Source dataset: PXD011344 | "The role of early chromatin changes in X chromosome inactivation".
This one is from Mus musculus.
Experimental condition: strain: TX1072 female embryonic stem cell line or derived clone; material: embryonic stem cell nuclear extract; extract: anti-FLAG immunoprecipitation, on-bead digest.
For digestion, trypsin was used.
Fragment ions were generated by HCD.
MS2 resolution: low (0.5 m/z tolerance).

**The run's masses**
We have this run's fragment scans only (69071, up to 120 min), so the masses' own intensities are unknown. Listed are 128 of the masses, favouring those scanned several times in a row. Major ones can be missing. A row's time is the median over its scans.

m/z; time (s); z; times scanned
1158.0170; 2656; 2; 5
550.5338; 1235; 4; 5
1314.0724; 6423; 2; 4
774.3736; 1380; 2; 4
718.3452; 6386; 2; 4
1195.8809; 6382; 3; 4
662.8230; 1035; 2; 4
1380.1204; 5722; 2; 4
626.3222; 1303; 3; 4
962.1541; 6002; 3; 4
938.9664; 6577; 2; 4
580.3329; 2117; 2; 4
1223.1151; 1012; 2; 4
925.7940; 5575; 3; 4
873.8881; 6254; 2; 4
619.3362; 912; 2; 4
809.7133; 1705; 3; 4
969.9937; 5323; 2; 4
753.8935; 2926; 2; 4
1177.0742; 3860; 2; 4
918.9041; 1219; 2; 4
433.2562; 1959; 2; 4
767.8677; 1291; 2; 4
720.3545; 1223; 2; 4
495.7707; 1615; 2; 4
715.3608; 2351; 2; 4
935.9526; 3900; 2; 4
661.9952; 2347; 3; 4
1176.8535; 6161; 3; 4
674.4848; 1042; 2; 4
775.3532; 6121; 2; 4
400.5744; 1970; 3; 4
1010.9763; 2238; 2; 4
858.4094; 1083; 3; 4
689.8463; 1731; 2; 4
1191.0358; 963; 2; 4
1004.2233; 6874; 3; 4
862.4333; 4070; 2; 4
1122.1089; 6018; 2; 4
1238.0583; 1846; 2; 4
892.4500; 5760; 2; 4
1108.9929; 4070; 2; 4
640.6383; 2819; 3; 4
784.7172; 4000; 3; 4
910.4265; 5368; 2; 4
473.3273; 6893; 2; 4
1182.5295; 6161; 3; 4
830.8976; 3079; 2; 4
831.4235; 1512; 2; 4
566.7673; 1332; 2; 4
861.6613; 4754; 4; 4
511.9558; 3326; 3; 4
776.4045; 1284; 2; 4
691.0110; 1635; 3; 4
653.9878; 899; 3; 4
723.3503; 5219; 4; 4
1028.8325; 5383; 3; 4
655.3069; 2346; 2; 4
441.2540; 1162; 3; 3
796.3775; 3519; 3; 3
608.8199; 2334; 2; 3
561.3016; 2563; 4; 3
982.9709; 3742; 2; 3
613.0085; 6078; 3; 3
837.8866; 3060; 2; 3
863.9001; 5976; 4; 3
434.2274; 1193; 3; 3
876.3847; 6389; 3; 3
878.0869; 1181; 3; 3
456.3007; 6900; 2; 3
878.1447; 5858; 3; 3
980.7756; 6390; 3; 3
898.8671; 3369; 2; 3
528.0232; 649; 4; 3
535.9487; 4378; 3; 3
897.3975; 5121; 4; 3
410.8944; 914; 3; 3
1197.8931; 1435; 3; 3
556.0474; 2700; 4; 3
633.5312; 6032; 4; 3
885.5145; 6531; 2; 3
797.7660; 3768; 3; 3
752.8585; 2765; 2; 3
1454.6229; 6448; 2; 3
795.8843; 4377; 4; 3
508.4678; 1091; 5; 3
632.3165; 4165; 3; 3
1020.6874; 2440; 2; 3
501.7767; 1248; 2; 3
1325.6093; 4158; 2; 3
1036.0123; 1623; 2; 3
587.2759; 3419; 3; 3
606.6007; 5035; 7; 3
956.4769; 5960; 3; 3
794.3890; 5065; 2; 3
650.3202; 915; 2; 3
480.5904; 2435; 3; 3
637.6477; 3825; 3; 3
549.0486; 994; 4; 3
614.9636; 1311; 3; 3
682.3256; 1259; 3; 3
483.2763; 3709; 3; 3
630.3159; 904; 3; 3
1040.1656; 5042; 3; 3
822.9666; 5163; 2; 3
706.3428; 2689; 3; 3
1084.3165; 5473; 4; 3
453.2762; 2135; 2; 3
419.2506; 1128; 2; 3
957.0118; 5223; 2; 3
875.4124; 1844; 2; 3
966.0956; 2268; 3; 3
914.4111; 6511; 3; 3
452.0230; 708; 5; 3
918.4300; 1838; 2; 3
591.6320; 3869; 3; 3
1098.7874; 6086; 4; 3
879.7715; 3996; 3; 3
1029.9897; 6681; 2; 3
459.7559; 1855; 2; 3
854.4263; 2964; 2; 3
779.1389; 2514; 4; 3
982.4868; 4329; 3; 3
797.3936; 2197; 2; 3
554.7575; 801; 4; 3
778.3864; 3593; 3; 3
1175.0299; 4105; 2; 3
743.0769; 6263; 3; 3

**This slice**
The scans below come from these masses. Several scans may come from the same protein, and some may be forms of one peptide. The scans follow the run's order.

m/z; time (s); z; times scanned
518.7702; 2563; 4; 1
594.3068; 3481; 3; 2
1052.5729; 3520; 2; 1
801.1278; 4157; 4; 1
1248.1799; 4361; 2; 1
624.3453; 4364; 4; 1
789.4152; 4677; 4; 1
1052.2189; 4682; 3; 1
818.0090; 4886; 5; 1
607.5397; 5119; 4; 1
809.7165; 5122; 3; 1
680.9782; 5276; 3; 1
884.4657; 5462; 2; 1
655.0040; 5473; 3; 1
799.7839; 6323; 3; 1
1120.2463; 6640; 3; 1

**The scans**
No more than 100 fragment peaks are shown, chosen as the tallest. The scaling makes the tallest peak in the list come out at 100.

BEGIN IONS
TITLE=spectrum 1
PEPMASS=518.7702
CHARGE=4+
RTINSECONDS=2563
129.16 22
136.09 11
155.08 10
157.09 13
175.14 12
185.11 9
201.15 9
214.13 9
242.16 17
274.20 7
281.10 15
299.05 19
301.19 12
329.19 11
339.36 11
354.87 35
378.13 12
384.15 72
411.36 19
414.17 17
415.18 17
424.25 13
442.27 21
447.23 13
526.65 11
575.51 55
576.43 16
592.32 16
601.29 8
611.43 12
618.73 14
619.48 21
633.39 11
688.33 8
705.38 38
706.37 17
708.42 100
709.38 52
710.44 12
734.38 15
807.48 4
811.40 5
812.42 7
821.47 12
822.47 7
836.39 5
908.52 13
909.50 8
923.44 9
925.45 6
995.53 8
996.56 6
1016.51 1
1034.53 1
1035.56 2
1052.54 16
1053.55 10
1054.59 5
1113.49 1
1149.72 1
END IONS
Peptide call: YKDANIMSPGSSLPSLHVR
Match probability: 99%
Ion assignments: 136.09 immonium Y, 157.09 y1-H2O, 175.14 y1, 354.87 y6²⁺, 384.15 y11³⁺, 411.36 y3 or y7²⁺, 575.51 y11²⁺, 592.32 b5, 611.43 y5, 618.73 y12²⁺, 633.39 b18³⁺, 688.33 b6-NH3, 705.38 b6, 706.37 b6 M+1, 708.42 y6, 709.38 y6 M+1, 821.47 y7, 836.39 b7, 908.52 y8, 909.50 y8 M+1, 923.44 b8, 995.53 y9, 996.56 y9 M+1, 1052.54 y10, 1053.55 y10 M+1, 1149.72 y11

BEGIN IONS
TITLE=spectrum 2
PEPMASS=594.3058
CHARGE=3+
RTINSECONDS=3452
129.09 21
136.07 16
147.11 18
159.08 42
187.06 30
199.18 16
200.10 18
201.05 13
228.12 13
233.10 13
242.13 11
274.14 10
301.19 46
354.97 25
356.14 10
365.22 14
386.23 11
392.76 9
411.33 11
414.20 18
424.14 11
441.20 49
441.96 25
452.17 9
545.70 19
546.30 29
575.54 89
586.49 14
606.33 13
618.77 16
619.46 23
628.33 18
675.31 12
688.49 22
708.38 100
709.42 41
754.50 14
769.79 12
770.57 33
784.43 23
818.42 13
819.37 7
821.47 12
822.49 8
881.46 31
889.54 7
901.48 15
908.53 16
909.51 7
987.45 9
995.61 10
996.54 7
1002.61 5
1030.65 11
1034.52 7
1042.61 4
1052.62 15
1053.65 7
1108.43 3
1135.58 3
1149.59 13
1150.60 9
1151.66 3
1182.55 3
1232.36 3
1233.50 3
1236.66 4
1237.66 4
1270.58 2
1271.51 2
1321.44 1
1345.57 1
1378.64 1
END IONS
Compared with scan 1, the neutral mass is about 291.16 Da lighter. The peaks in common include scan 1's y6²⁺, y7, y8, y9, y10, y11, y11²⁺ and y12²⁺. Shifted by that mass: that scan's b5 to 301.19 (b3 here), b6 to 414.20 (b4 here).
Peptide call: DANIMSPGSSLPSLHVR
Match probability: 99%
Ion assignments: 159.08 a2, 187.06 b2, 274.14 y2, 301.19 b3, 354.97 y6²⁺, 365.22 b7²⁺, 386.23 a4, 411.33 y3, 414.20 b4, 575.54 y11²⁺, 618.77 y12²⁺, 675.31 y13-H2O²⁺, 708.38 y6, 709.42 y6 M+1, 754.50 b15²⁺, 821.47 y7, 822.49 y7 M+1, 908.53 y8, 909.51 y8 M+1, 995.61 y9, 996.54 y9 M+1, 1034.52 y10-H2O, 1052.62 y10, 1053.65 y10 M+1, 1149.59 y11, 1150.60 y11 M+1, 1236.66 y12

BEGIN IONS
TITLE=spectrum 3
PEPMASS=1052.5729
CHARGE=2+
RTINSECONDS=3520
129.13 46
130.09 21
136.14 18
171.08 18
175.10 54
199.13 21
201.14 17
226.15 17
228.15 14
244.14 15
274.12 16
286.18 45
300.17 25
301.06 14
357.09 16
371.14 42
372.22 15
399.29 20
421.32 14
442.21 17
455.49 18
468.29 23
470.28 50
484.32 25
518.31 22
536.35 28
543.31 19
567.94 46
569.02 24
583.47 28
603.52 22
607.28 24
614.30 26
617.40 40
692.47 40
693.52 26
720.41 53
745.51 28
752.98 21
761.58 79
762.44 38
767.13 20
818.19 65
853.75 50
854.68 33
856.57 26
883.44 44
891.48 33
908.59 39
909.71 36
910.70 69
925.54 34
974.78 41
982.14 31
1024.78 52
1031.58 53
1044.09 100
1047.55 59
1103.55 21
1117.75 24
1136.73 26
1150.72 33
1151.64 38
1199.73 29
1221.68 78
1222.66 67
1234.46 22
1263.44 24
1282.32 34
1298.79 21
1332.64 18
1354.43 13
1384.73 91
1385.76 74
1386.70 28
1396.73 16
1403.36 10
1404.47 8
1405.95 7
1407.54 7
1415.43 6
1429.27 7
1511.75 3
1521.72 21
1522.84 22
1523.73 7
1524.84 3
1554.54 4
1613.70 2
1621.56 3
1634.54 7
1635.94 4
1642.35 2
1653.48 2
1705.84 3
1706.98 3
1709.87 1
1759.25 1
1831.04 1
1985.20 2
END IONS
Peptide call: VADIALHYANKYNIMLVR
Match probability: 99%
Ion assignments: 136.14 immonium Y, 171.08 b2, 175.10 y1, 274.12 y2, 286.18 b3, 399.29 b4, 442.21 a5, 470.28 b5, 518.31 y4, 583.47 b6, 614.30 y5-NH3, 720.41 b7, 745.51 y6, 761.58 y12²⁺, 818.19 y13²⁺, 853.75 y14²⁺, 883.44 b8, 891.48 y7-NH3, 908.59 y7, 1150.72 y9, 1221.68 y10, 1222.66 y10 M+1, 1384.73 y11, 1385.76 y11 M+1, 1521.72 y12, 1522.84 y12 M+1, 1705.84 y14, 1706.98 y14 M+1, 1831.04 b16

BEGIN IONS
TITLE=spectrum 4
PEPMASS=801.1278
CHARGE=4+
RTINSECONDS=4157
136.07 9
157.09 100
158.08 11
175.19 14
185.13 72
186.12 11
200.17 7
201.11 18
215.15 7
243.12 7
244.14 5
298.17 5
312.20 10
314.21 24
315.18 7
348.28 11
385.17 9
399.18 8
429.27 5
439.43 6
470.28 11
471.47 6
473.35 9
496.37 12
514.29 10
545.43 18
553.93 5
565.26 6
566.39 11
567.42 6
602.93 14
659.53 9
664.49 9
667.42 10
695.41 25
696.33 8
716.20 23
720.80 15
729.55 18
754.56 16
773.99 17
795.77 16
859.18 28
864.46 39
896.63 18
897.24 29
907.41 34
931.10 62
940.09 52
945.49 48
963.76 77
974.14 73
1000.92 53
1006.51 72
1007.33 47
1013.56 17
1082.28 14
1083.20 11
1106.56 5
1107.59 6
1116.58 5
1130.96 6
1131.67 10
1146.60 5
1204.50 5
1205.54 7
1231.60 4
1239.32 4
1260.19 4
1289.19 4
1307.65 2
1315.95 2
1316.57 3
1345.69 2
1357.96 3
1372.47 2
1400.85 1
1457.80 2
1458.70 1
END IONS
Peptide call: ALEAELDAQHLSETFDNIDNLS(ph)PKASHR
Match probability: 90%
Ion assignments: 157.09 a2 or y1-H2O, 175.19 y1, 185.13 b2, 200.17 y3²⁺, 312.20 y2, 314.21 b3, 348.28 y6²⁺, 385.17 b4, 399.18 y3, 439.43 y8-H3PO4²⁺, 470.28 y4, 496.37 y9-H3PO4²⁺ or b5-H2O, 514.29 b5, 545.43 y9²⁺, 553.93 y10-H3PO4²⁺, 602.93 y10²⁺, 659.53 y11²⁺, 667.42 y12-H3PO4²⁺, 695.41 y6, 696.33 y6 M+1, 773.99 y13²⁺, 859.18 y22³⁺, 864.46 y23-H3PO4³⁺, 907.41 y24-H3PO4³⁺, 931.10 y25-H3PO4³⁺, 940.09 y24³⁺, 963.76 y25³⁺, 974.14 y26-H3PO4³⁺, 1013.56 y18-H3PO4²⁺, 1082.28 y19-H3PO4²⁺, 1106.56 y10-H3PO4, 1130.96 y19²⁺, 1204.50 y10, 1205.54 b22-H3PO4²⁺, 1239.32 y22-H3PO4²⁺

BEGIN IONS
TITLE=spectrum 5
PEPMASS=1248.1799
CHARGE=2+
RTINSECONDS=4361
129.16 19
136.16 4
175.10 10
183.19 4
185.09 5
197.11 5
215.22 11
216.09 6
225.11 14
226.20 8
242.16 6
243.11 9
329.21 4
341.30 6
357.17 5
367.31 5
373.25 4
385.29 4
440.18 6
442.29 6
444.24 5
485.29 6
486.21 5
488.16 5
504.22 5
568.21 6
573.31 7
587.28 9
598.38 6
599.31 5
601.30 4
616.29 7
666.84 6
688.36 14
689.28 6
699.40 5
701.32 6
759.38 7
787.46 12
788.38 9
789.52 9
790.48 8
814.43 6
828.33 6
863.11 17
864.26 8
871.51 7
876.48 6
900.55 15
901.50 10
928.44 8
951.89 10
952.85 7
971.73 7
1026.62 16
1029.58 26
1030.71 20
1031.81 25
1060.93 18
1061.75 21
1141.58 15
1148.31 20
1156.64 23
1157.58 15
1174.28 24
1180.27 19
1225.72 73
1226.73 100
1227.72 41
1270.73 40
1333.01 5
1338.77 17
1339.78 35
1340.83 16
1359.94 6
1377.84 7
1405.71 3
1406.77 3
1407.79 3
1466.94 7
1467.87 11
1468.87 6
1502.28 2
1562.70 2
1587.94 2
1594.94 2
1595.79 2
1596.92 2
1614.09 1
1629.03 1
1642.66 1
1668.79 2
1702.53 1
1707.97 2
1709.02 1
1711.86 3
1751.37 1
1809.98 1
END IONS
Peptide call: SLKDEDVLQ(deam)KLPVGTTATLYFR
Match probability: 75%
Ion assignments: 136.16 immonium Y, 175.10 y1, 183.19 b2-H2O, 329.21 b3, 444.24 b4, 485.29 y3, 573.31 b5, 598.38 y4, 688.36 b6, 689.28 b6 M+1, 699.40 y5, 759.38 a7, 787.46 b7, 789.52 y14-H2O²⁺, 871.51 y7, 900.55 b8, 901.50 b8 M+1, 1026.62 y18²⁺, 1029.58 b9 or y9, 1148.31 y20²⁺, 1225.72 y11, 1270.73 b11, 1338.77 y12, 1339.78 a12, 1707.97 b16-H2O

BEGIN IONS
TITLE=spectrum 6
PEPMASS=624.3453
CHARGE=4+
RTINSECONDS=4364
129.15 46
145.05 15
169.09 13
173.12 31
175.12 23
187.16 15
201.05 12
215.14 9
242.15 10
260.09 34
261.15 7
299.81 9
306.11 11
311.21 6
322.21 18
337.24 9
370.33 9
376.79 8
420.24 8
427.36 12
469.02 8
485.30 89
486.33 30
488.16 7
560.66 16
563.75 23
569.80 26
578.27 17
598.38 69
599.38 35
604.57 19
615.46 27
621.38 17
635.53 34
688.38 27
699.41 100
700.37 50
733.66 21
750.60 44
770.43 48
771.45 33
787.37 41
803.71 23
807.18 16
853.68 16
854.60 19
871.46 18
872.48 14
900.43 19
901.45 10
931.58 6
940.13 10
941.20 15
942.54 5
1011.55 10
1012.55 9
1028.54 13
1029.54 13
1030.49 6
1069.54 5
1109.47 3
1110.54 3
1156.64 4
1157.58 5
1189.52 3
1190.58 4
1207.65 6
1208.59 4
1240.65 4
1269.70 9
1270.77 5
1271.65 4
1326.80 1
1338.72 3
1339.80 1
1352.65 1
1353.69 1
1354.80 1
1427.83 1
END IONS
Peptide call: SLKDEDVLQKLPVGTTATLYFR
Match probability: 99%
Ion assignments: 173.12 a2, 175.12 y1, 201.05 b2, 299.81 y4²⁺, 311.21 b3-H2O, 322.21 y2, 485.30 y3, 486.33 y3 M+1, 598.38 y4, 599.38 y4 M+1, 604.57 y11-H2O²⁺, 635.53 b11²⁺, 688.38 b6, 699.41 y5, 700.37 y5 M+1, 733.66 b13²⁺, 770.43 y6, 787.37 b7, 871.46 y7, 900.43 b8, 901.45 b8 M+1, 940.13 b18-H2O²⁺, 1011.55 b9-NH3 or y9-H2O, 1028.54 b9, 1029.54 y9, 1030.49 y9 M+1, 1110.54 y10-H2O, 1156.64 b10, 1207.65 y11-H2O, 1208.59 y11-H2O M+1, 1269.70 b11, 1270.77 b11 M+1, 1338.72 y12, 1339.80 y12 M+1

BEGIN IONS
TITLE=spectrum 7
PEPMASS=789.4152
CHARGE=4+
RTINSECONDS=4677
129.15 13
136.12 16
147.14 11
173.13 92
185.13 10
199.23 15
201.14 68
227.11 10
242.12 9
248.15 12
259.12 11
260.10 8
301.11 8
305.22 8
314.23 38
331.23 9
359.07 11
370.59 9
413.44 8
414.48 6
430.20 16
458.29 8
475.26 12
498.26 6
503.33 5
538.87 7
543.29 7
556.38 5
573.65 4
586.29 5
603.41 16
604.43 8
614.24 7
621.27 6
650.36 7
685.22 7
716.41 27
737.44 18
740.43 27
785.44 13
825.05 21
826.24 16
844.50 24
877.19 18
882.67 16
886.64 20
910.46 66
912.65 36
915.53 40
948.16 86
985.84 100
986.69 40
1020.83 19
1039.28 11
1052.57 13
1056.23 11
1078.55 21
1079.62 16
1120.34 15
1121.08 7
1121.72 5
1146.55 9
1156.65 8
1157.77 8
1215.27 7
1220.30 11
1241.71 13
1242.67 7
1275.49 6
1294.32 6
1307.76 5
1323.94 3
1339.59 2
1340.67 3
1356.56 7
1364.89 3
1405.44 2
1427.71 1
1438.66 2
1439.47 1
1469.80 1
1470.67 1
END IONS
Peptide call: SLLLADLDKEEKEKDWYYAQLQNLTK
Match probability: 99%
Ion assignments: 129.15 y1-H2O, 136.12 immonium Y, 147.14 y1, 173.13 a2, 201.14 b2, 248.15 y2, 314.23 b3, 475.26 y4, 498.26 b5, 586.29 y5-NH3, 603.41 y5, 604.43 y5 M+1, 614.24 b11²⁺, 621.27 y10²⁺, 716.41 y6, 844.50 y7, 886.64 y21³⁺, 910.46 y22³⁺, 915.53 y8, 948.16 y23³⁺, 985.84 y24³⁺, 1039.28 b17²⁺, 1078.55 y9, 1079.62 y9 M+1, 1157.77 y18²⁺, 1215.27 y19²⁺, 1220.30 b20²⁺, 1241.71 y10, 1242.67 y10 M+1, 1340.67 b22²⁺, 1364.89 y22²⁺, 1427.71 y11

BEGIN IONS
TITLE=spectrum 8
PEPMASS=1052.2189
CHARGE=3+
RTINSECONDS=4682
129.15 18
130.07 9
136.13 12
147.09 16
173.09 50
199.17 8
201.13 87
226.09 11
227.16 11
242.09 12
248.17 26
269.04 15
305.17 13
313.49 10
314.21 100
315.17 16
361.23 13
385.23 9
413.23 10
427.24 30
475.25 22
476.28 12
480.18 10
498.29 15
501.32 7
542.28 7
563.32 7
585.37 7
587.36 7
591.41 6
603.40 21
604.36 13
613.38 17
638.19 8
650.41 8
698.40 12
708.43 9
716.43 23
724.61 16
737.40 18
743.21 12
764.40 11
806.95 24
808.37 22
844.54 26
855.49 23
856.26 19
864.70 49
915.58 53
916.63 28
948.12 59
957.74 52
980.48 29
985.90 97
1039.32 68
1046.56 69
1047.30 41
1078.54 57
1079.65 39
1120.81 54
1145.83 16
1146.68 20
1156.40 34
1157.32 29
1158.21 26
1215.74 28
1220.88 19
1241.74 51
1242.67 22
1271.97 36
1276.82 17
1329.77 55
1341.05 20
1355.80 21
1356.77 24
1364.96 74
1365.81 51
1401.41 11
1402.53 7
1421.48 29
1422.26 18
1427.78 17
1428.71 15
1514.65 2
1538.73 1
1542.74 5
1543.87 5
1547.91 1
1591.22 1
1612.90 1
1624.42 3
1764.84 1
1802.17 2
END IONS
Same neutral mass as scan 7, in a different charge state and at about the same time. Shared peaks include that scan's y7, y8, y9, y10, y11, y22²⁺, y23³⁺ and y24³⁺.
Peptide call: SLLLADLDKEEKEKDWYYAQLQNLTK
Match probability: 99%
Ion assignments: 129.15 y1-H2O, 136.13 immonium Y, 147.09 y1, 173.09 a2, 201.13 b2, 248.17 y2, 314.21 b3, 361.23 y3, 427.24 b4, 475.25 y4, 498.29 b5, 603.40 y5, 613.38 b6, 698.40 y6-H2O or a7, 708.43 b7-H2O, 716.43 y6, 743.21 b13²⁺, 806.95 b14²⁺, 844.54 y7, 855.49 b15-H2O²⁺, 864.70 b15²⁺, 915.58 y8, 916.63 y8 M+1, 948.12 y23³⁺, 957.74 b16²⁺, 985.90 y24³⁺, 1039.32 b17²⁺, 1046.56 prec-H2O³⁺, 1078.54 y9, 1079.65 y9 M+1, 1120.81 b18²⁺, 1156.40 b19²⁺, 1241.74 y10, 1242.67 y10 M+1, 1271.97 y20²⁺, 1276.82 b21²⁺, 1341.05 b22²⁺, 1355.80 b12 or y22-H2O²⁺, 1364.96 y22²⁺, 1421.48 y23²⁺, 1427.78 y11, 1428.71 y11 M+1, 1542.74 y12, 1543.87 y12 M+1, 1612.90 b14

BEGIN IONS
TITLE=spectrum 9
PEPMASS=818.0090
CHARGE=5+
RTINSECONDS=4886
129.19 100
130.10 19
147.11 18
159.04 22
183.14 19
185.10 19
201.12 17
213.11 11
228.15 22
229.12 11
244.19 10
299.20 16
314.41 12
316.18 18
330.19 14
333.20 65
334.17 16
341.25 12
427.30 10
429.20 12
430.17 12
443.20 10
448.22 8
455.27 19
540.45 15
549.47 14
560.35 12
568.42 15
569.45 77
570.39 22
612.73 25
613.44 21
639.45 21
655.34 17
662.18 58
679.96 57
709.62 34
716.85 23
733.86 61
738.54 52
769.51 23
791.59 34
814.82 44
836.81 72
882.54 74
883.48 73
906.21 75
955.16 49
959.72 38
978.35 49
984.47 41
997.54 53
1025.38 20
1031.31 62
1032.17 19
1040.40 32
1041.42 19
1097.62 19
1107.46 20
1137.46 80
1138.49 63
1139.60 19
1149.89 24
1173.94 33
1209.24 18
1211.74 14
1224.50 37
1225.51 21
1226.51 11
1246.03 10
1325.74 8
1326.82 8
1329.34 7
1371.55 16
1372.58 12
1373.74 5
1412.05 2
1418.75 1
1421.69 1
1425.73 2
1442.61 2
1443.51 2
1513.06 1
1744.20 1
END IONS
Peptide call: KVGGILAEDLTLDLKDLQRPDSEHAFSPDSENFDWK
Match probability: 99%
Ion assignments: 129.19 y1-H2O, 147.11 y1, 159.04 immonium W, 228.15 b2, 316.18 y2-NH3, 333.20 y2, 427.30 a5, 448.22 y3, 455.27 b5, 540.45 a6 or b11-H2O²⁺, 549.47 b11²⁺, 568.42 b6, 569.45 y9²⁺, 612.73 y10²⁺, 639.45 b7, 836.81 b23³⁺, 882.54 b24³⁺, 906.21 b25³⁺, 955.16 b26³⁺, 959.72 y24³⁺, 997.54 y25³⁺, 1031.31 b19-H2O²⁺ or y26³⁺, 1040.40 y8, 1041.42 y8 M+1, 1097.62 b11, 1137.46 y9, 1138.49 y9 M+1, 1149.89 y29³⁺, 1173.94 y30³⁺, 1224.50 y10, 1225.51 y10 M+1, 1325.74 b13, 1326.82 b13 M+1, 1371.55 y11, 1372.58 y11 M+1, 1442.61 y12, 1443.51 y12 M+1

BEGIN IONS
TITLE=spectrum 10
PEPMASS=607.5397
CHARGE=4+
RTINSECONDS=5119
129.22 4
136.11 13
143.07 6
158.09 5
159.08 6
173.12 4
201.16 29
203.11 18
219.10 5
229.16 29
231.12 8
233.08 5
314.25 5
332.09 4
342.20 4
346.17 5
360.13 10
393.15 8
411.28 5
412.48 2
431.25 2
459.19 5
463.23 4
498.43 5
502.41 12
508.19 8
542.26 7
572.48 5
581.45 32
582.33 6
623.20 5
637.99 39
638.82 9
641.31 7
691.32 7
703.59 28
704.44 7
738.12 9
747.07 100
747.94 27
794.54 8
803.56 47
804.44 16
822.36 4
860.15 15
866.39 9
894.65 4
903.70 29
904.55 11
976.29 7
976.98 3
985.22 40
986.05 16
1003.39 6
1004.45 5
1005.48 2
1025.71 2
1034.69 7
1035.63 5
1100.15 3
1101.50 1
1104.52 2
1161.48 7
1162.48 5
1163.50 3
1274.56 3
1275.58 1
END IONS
Peptide call: VEMVYSLLSMLGTHDKDDMSR
Match probability: 99%
Ion assignments: 136.11 immonium Y, 158.09 y1-NH3, 201.16 a2, 229.16 b2, 332.09 a3, 342.20 b3-H2O, 360.13 b3, 393.15 y3, 431.25 a4, 459.19 b4, 502.41 y8²⁺, 508.19 y4, 581.45 y10²⁺, 623.20 y5, 637.99 y11²⁺, 691.32 b6-H2O, 703.59 y12²⁺, 747.07 y13²⁺, 803.56 y14²⁺, 822.36 b7, 860.15 y15²⁺, 866.39 y7, 903.70 y16²⁺, 985.22 y17²⁺, 1003.39 y8, 1034.69 y18²⁺, 1100.15 y19²⁺, 1104.52 y9, 1161.48 y10, 1162.48 y10 M+1, 1274.56 y11, 1275.58 y11 M+1

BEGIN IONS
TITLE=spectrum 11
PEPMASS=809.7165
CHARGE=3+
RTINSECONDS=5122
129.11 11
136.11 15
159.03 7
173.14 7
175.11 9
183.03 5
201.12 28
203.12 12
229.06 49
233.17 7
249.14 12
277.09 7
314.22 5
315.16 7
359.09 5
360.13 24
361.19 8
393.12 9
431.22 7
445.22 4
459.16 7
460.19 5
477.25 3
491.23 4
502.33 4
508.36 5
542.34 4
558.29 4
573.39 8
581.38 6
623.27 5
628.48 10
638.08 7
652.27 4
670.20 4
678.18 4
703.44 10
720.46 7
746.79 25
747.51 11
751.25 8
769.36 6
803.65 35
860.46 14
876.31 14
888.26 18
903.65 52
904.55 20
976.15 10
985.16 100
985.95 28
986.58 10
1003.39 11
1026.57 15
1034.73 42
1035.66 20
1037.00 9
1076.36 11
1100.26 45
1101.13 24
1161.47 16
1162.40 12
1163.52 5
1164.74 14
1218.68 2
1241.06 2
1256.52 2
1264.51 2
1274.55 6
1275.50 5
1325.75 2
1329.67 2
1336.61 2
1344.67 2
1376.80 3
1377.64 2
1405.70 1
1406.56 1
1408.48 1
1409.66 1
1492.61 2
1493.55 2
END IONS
Same neutral mass as scan 10, at another charge and at about the same time. The peaks in common include scan 10's y11, y11²⁺, y12²⁺, y13²⁺, y16²⁺, y17²⁺, y18²⁺ and y19²⁺.
Peptide call: VEMVYSLLSMLGTHDKDDMSR
Match probability: 99%
Ion assignments: 136.11 immonium Y, 175.11 y1, 201.12 a2, 229.06 b2, 360.13 b3, 393.12 y3, 431.22 a4, 459.16 b4, 491.23 y4-NH3, 502.33 y8²⁺, 508.36 y4, 581.38 y10²⁺, 623.27 y5, 638.08 y11²⁺, 703.44 y12²⁺, 746.79 y13²⁺, 751.25 y6, 903.65 y16²⁺, 976.15 y17-H2O²⁺, 985.16 y17²⁺, 1003.39 y8, 1034.73 y18²⁺, 1100.26 y19²⁺, 1161.47 y10, 1162.40 y10 M+1, 1164.74 y20²⁺, 1256.52 y11-H2O, 1274.55 y11, 1275.50 y11 M+1, 1405.70 y12, 1492.61 y13, 1493.55 y13 M+1

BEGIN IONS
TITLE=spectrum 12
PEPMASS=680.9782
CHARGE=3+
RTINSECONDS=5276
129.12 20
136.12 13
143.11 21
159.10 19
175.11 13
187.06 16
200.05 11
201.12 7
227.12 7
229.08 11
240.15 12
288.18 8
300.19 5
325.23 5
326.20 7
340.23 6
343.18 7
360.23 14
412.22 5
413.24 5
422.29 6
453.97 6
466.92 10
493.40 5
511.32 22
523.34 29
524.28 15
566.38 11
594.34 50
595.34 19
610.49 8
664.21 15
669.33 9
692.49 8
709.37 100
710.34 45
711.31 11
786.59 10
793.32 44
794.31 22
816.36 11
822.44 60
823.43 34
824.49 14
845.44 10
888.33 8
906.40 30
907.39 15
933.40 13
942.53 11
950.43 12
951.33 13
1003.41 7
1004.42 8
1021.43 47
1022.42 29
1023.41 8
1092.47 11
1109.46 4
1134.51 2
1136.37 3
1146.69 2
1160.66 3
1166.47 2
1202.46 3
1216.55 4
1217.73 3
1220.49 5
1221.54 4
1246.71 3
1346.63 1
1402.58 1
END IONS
Peptide call: no confident match

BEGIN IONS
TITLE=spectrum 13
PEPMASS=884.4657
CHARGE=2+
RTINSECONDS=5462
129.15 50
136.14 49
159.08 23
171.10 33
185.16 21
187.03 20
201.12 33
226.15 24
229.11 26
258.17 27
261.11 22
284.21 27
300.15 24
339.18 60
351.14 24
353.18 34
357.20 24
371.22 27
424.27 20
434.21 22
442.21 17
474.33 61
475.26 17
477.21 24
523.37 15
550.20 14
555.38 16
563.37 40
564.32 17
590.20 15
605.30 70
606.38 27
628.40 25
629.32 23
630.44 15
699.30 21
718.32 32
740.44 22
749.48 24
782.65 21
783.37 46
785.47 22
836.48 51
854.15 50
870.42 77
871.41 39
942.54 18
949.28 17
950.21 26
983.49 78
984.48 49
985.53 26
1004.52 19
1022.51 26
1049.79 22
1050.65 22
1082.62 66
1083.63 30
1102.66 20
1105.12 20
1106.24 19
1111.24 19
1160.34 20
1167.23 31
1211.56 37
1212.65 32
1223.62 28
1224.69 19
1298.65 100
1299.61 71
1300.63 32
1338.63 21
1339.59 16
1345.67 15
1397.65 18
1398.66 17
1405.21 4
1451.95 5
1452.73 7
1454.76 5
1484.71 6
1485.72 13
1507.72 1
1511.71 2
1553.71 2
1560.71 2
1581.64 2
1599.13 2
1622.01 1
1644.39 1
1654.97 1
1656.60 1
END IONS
Peptide call: IGLSVSEVISGYEIACK
Match probability: 99%
Ion assignments: 129.15 y1-H2O, 136.14 immonium Y, 171.10 b2, 284.21 b3, 353.18 b4-H2O, 371.22 b4, 434.21 y4, 563.37 y5, 564.32 y5 M+1, 699.30 y13²⁺, 783.37 y7, 785.47 b8, 870.42 y8, 871.41 y8 M+1, 983.49 y9, 984.48 y9 M+1, 1082.62 y10, 1083.63 y10 M+1, 1211.56 y11, 1212.65 y11 M+1, 1298.65 y12, 1299.61 y12 M+1, 1397.65 y13, 1398.66 y13 M+1, 1484.71 y14

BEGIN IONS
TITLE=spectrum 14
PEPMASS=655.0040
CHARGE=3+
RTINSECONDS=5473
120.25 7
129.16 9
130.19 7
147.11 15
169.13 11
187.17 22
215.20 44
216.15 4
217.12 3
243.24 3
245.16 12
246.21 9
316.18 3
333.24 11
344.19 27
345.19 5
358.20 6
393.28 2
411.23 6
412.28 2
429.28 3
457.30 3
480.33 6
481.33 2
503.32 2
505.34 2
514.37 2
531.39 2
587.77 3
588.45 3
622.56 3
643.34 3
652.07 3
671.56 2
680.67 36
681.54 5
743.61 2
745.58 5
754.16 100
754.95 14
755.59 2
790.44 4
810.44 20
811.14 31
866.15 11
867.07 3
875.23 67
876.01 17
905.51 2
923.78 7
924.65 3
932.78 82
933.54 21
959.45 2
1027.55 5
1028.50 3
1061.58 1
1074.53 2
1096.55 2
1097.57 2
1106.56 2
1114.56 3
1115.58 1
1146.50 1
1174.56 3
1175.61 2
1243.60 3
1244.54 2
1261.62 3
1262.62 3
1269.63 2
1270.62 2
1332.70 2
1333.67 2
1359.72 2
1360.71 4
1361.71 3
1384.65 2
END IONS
Peptide call: VDEIFGQLRDFYFSVK
Match probability: 99%
Ion assignments: 120.25 immonium F, 129.16 y1-H2O, 147.11 y1, 187.17 a2, 215.20 b2, 246.21 y2, 333.24 y3, 344.19 b3, 457.30 b4, 480.33 y4, 481.33 y4 M+1, 671.56 y11-H2O²⁺, 680.67 y11²⁺, 754.16 y12²⁺, 790.44 y6, 810.44 y13²⁺, 866.15 y14-H2O²⁺, 875.23 y14²⁺, 905.51 y7, 932.78 y15²⁺, 1061.58 y8, 1174.56 y9, 1175.61 y9 M+1, 1359.72 y11

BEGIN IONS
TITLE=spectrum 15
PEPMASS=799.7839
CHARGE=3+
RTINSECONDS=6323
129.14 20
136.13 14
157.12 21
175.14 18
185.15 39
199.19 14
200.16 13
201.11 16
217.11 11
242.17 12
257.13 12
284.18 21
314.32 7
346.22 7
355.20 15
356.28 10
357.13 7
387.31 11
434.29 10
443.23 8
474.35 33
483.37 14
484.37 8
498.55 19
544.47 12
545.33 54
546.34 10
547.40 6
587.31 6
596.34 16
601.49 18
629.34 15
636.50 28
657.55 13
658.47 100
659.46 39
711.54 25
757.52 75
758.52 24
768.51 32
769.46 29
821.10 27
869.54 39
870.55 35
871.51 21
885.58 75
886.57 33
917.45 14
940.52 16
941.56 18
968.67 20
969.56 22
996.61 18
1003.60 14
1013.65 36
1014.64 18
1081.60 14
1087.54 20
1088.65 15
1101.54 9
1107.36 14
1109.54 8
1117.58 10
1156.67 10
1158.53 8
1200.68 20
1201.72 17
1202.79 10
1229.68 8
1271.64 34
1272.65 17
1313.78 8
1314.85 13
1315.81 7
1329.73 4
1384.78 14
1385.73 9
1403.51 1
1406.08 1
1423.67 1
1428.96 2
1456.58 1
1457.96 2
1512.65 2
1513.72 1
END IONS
Peptide call: ALVAQLKSESEDLQQVIASVLR
Match probability: 99%
Ion assignments: 157.12 a2 or y1-H2O, 175.14 y1, 185.15 b2, 284.18 b3, 355.20 b4, 387.31 y3, 474.35 y4, 483.37 b5, 545.33 y5, 546.34 y5 M+1, 596.34 b6, 601.49 y16³⁺, 636.50 b12²⁺, 658.47 y6, 659.46 y6 M+1, 757.52 y7, 758.52 y7 M+1, 821.10 b15²⁺, 885.58 y8, 886.57 y8 M+1, 940.52 b9, 996.61 y9-NH3, 1013.65 y9, 1014.64 y9 M+1, 1107.36 y20²⁺, 1156.67 b11, 1271.64 b12, 1272.65 b12 M+1, 1384.78 b13, 1385.73 b13 M+1, 1457.96 y13, 1512.65 b14, 1513.72 b14 M+1

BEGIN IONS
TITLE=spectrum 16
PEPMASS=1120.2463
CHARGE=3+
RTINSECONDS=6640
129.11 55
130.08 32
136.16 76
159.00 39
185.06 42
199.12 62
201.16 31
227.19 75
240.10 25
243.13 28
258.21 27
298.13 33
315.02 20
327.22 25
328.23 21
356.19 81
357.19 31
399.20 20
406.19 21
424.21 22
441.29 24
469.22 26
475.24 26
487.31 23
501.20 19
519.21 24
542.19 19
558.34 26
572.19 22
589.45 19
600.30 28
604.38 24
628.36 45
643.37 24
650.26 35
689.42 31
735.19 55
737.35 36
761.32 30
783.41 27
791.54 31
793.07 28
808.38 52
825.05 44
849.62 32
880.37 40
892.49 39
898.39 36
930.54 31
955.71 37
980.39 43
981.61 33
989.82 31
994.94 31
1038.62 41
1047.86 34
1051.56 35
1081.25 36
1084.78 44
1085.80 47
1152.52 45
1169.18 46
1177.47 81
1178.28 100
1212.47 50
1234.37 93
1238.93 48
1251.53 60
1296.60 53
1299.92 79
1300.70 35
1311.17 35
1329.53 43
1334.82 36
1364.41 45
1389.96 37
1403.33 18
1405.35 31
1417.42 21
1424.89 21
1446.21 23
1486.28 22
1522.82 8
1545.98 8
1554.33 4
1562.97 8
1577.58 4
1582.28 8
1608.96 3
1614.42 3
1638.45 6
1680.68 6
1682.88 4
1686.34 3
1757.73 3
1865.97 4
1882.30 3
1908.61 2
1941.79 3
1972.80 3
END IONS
Peptide call: LLEIYEMLGEEEDIVNPSNELIKEGQILK
Match probability: 99%
Ion assignments: 129.11 y1-H2O, 136.16 immonium Y, 199.12 a2, 227.19 b2, 243.13 y2-NH3, 356.19 b3, 441.29 a4, 469.22 b4, 501.20 y4, 558.34 y5, 604.38 a5, 643.37 y11²⁺, 735.19 y13²⁺, 761.32 b6, 892.49 b7, 898.39 y16²⁺, 955.71 y17²⁺, 994.94 b17²⁺, 1084.78 y19²⁺, 1177.47 y21²⁺, 1234.37 y22²⁺, 1299.92 y23²⁺, 1364.41 y24²⁺, 1446.21 y25²⁺, 1614.42 y28-H2O²⁺

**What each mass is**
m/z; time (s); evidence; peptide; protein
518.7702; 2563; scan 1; YKDANIMSPGSSLPSLHVR; Apc
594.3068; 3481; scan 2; DANIMSPGSSLPSLHVR; Apc
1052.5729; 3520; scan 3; VADIALHYANKYNIMLVR; Cct8
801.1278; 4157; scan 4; ALEAELDAQHLSETFDNIDNLS(ph)PKASHR; Apc
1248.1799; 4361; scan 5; SLKDEDVLQ(deam)KLPVGTTATLYFR (uncertain); Tecr, if the peptide is right
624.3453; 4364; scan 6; SLKDEDVLQKLPVGTTATLYFR; Tecr
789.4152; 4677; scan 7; SLLLADLDKEEKEKDWYYAQLQNLTK; Apc
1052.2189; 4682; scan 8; SLLLADLDKEEKEKDWYYAQLQNLTK; Apc
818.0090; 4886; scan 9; KVGGILAEDLTLDLKDLQRPDSEHAFSPDSENFDWK; a variant or close relative of Apc
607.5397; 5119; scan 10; VEMVYSLLSMLGTHDKDDMSR; Apc
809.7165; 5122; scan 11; VEMVYSLLSMLGTHDKDDMSR; Apc
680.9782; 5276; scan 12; unknown; -
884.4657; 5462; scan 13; IGLSVSEVISGYEIACK; Cct8
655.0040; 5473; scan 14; VDEIFGQLRDFYFSVK; Gar1
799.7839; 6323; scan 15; ALVAQLKSESEDLQQVIASVLR; Apc
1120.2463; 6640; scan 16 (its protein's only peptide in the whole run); LLEIYEMLGEEEDIVNPSNELIKEGQILK; Fgd4 (rests on one peptide)

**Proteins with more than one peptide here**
- Scans 1, 2, 4, 7, 8, 9, 10, 11 and 15: 7 peptides of Adenomatous polyposis coli protein (Apc, Q61315) or of its close relatives.
- Scans 3 and 13: 2 peptides of T-complex protein 1 subunit theta (Cct8, P42932). These scans cover residues 121-137 and 297-314 of its 548 residues.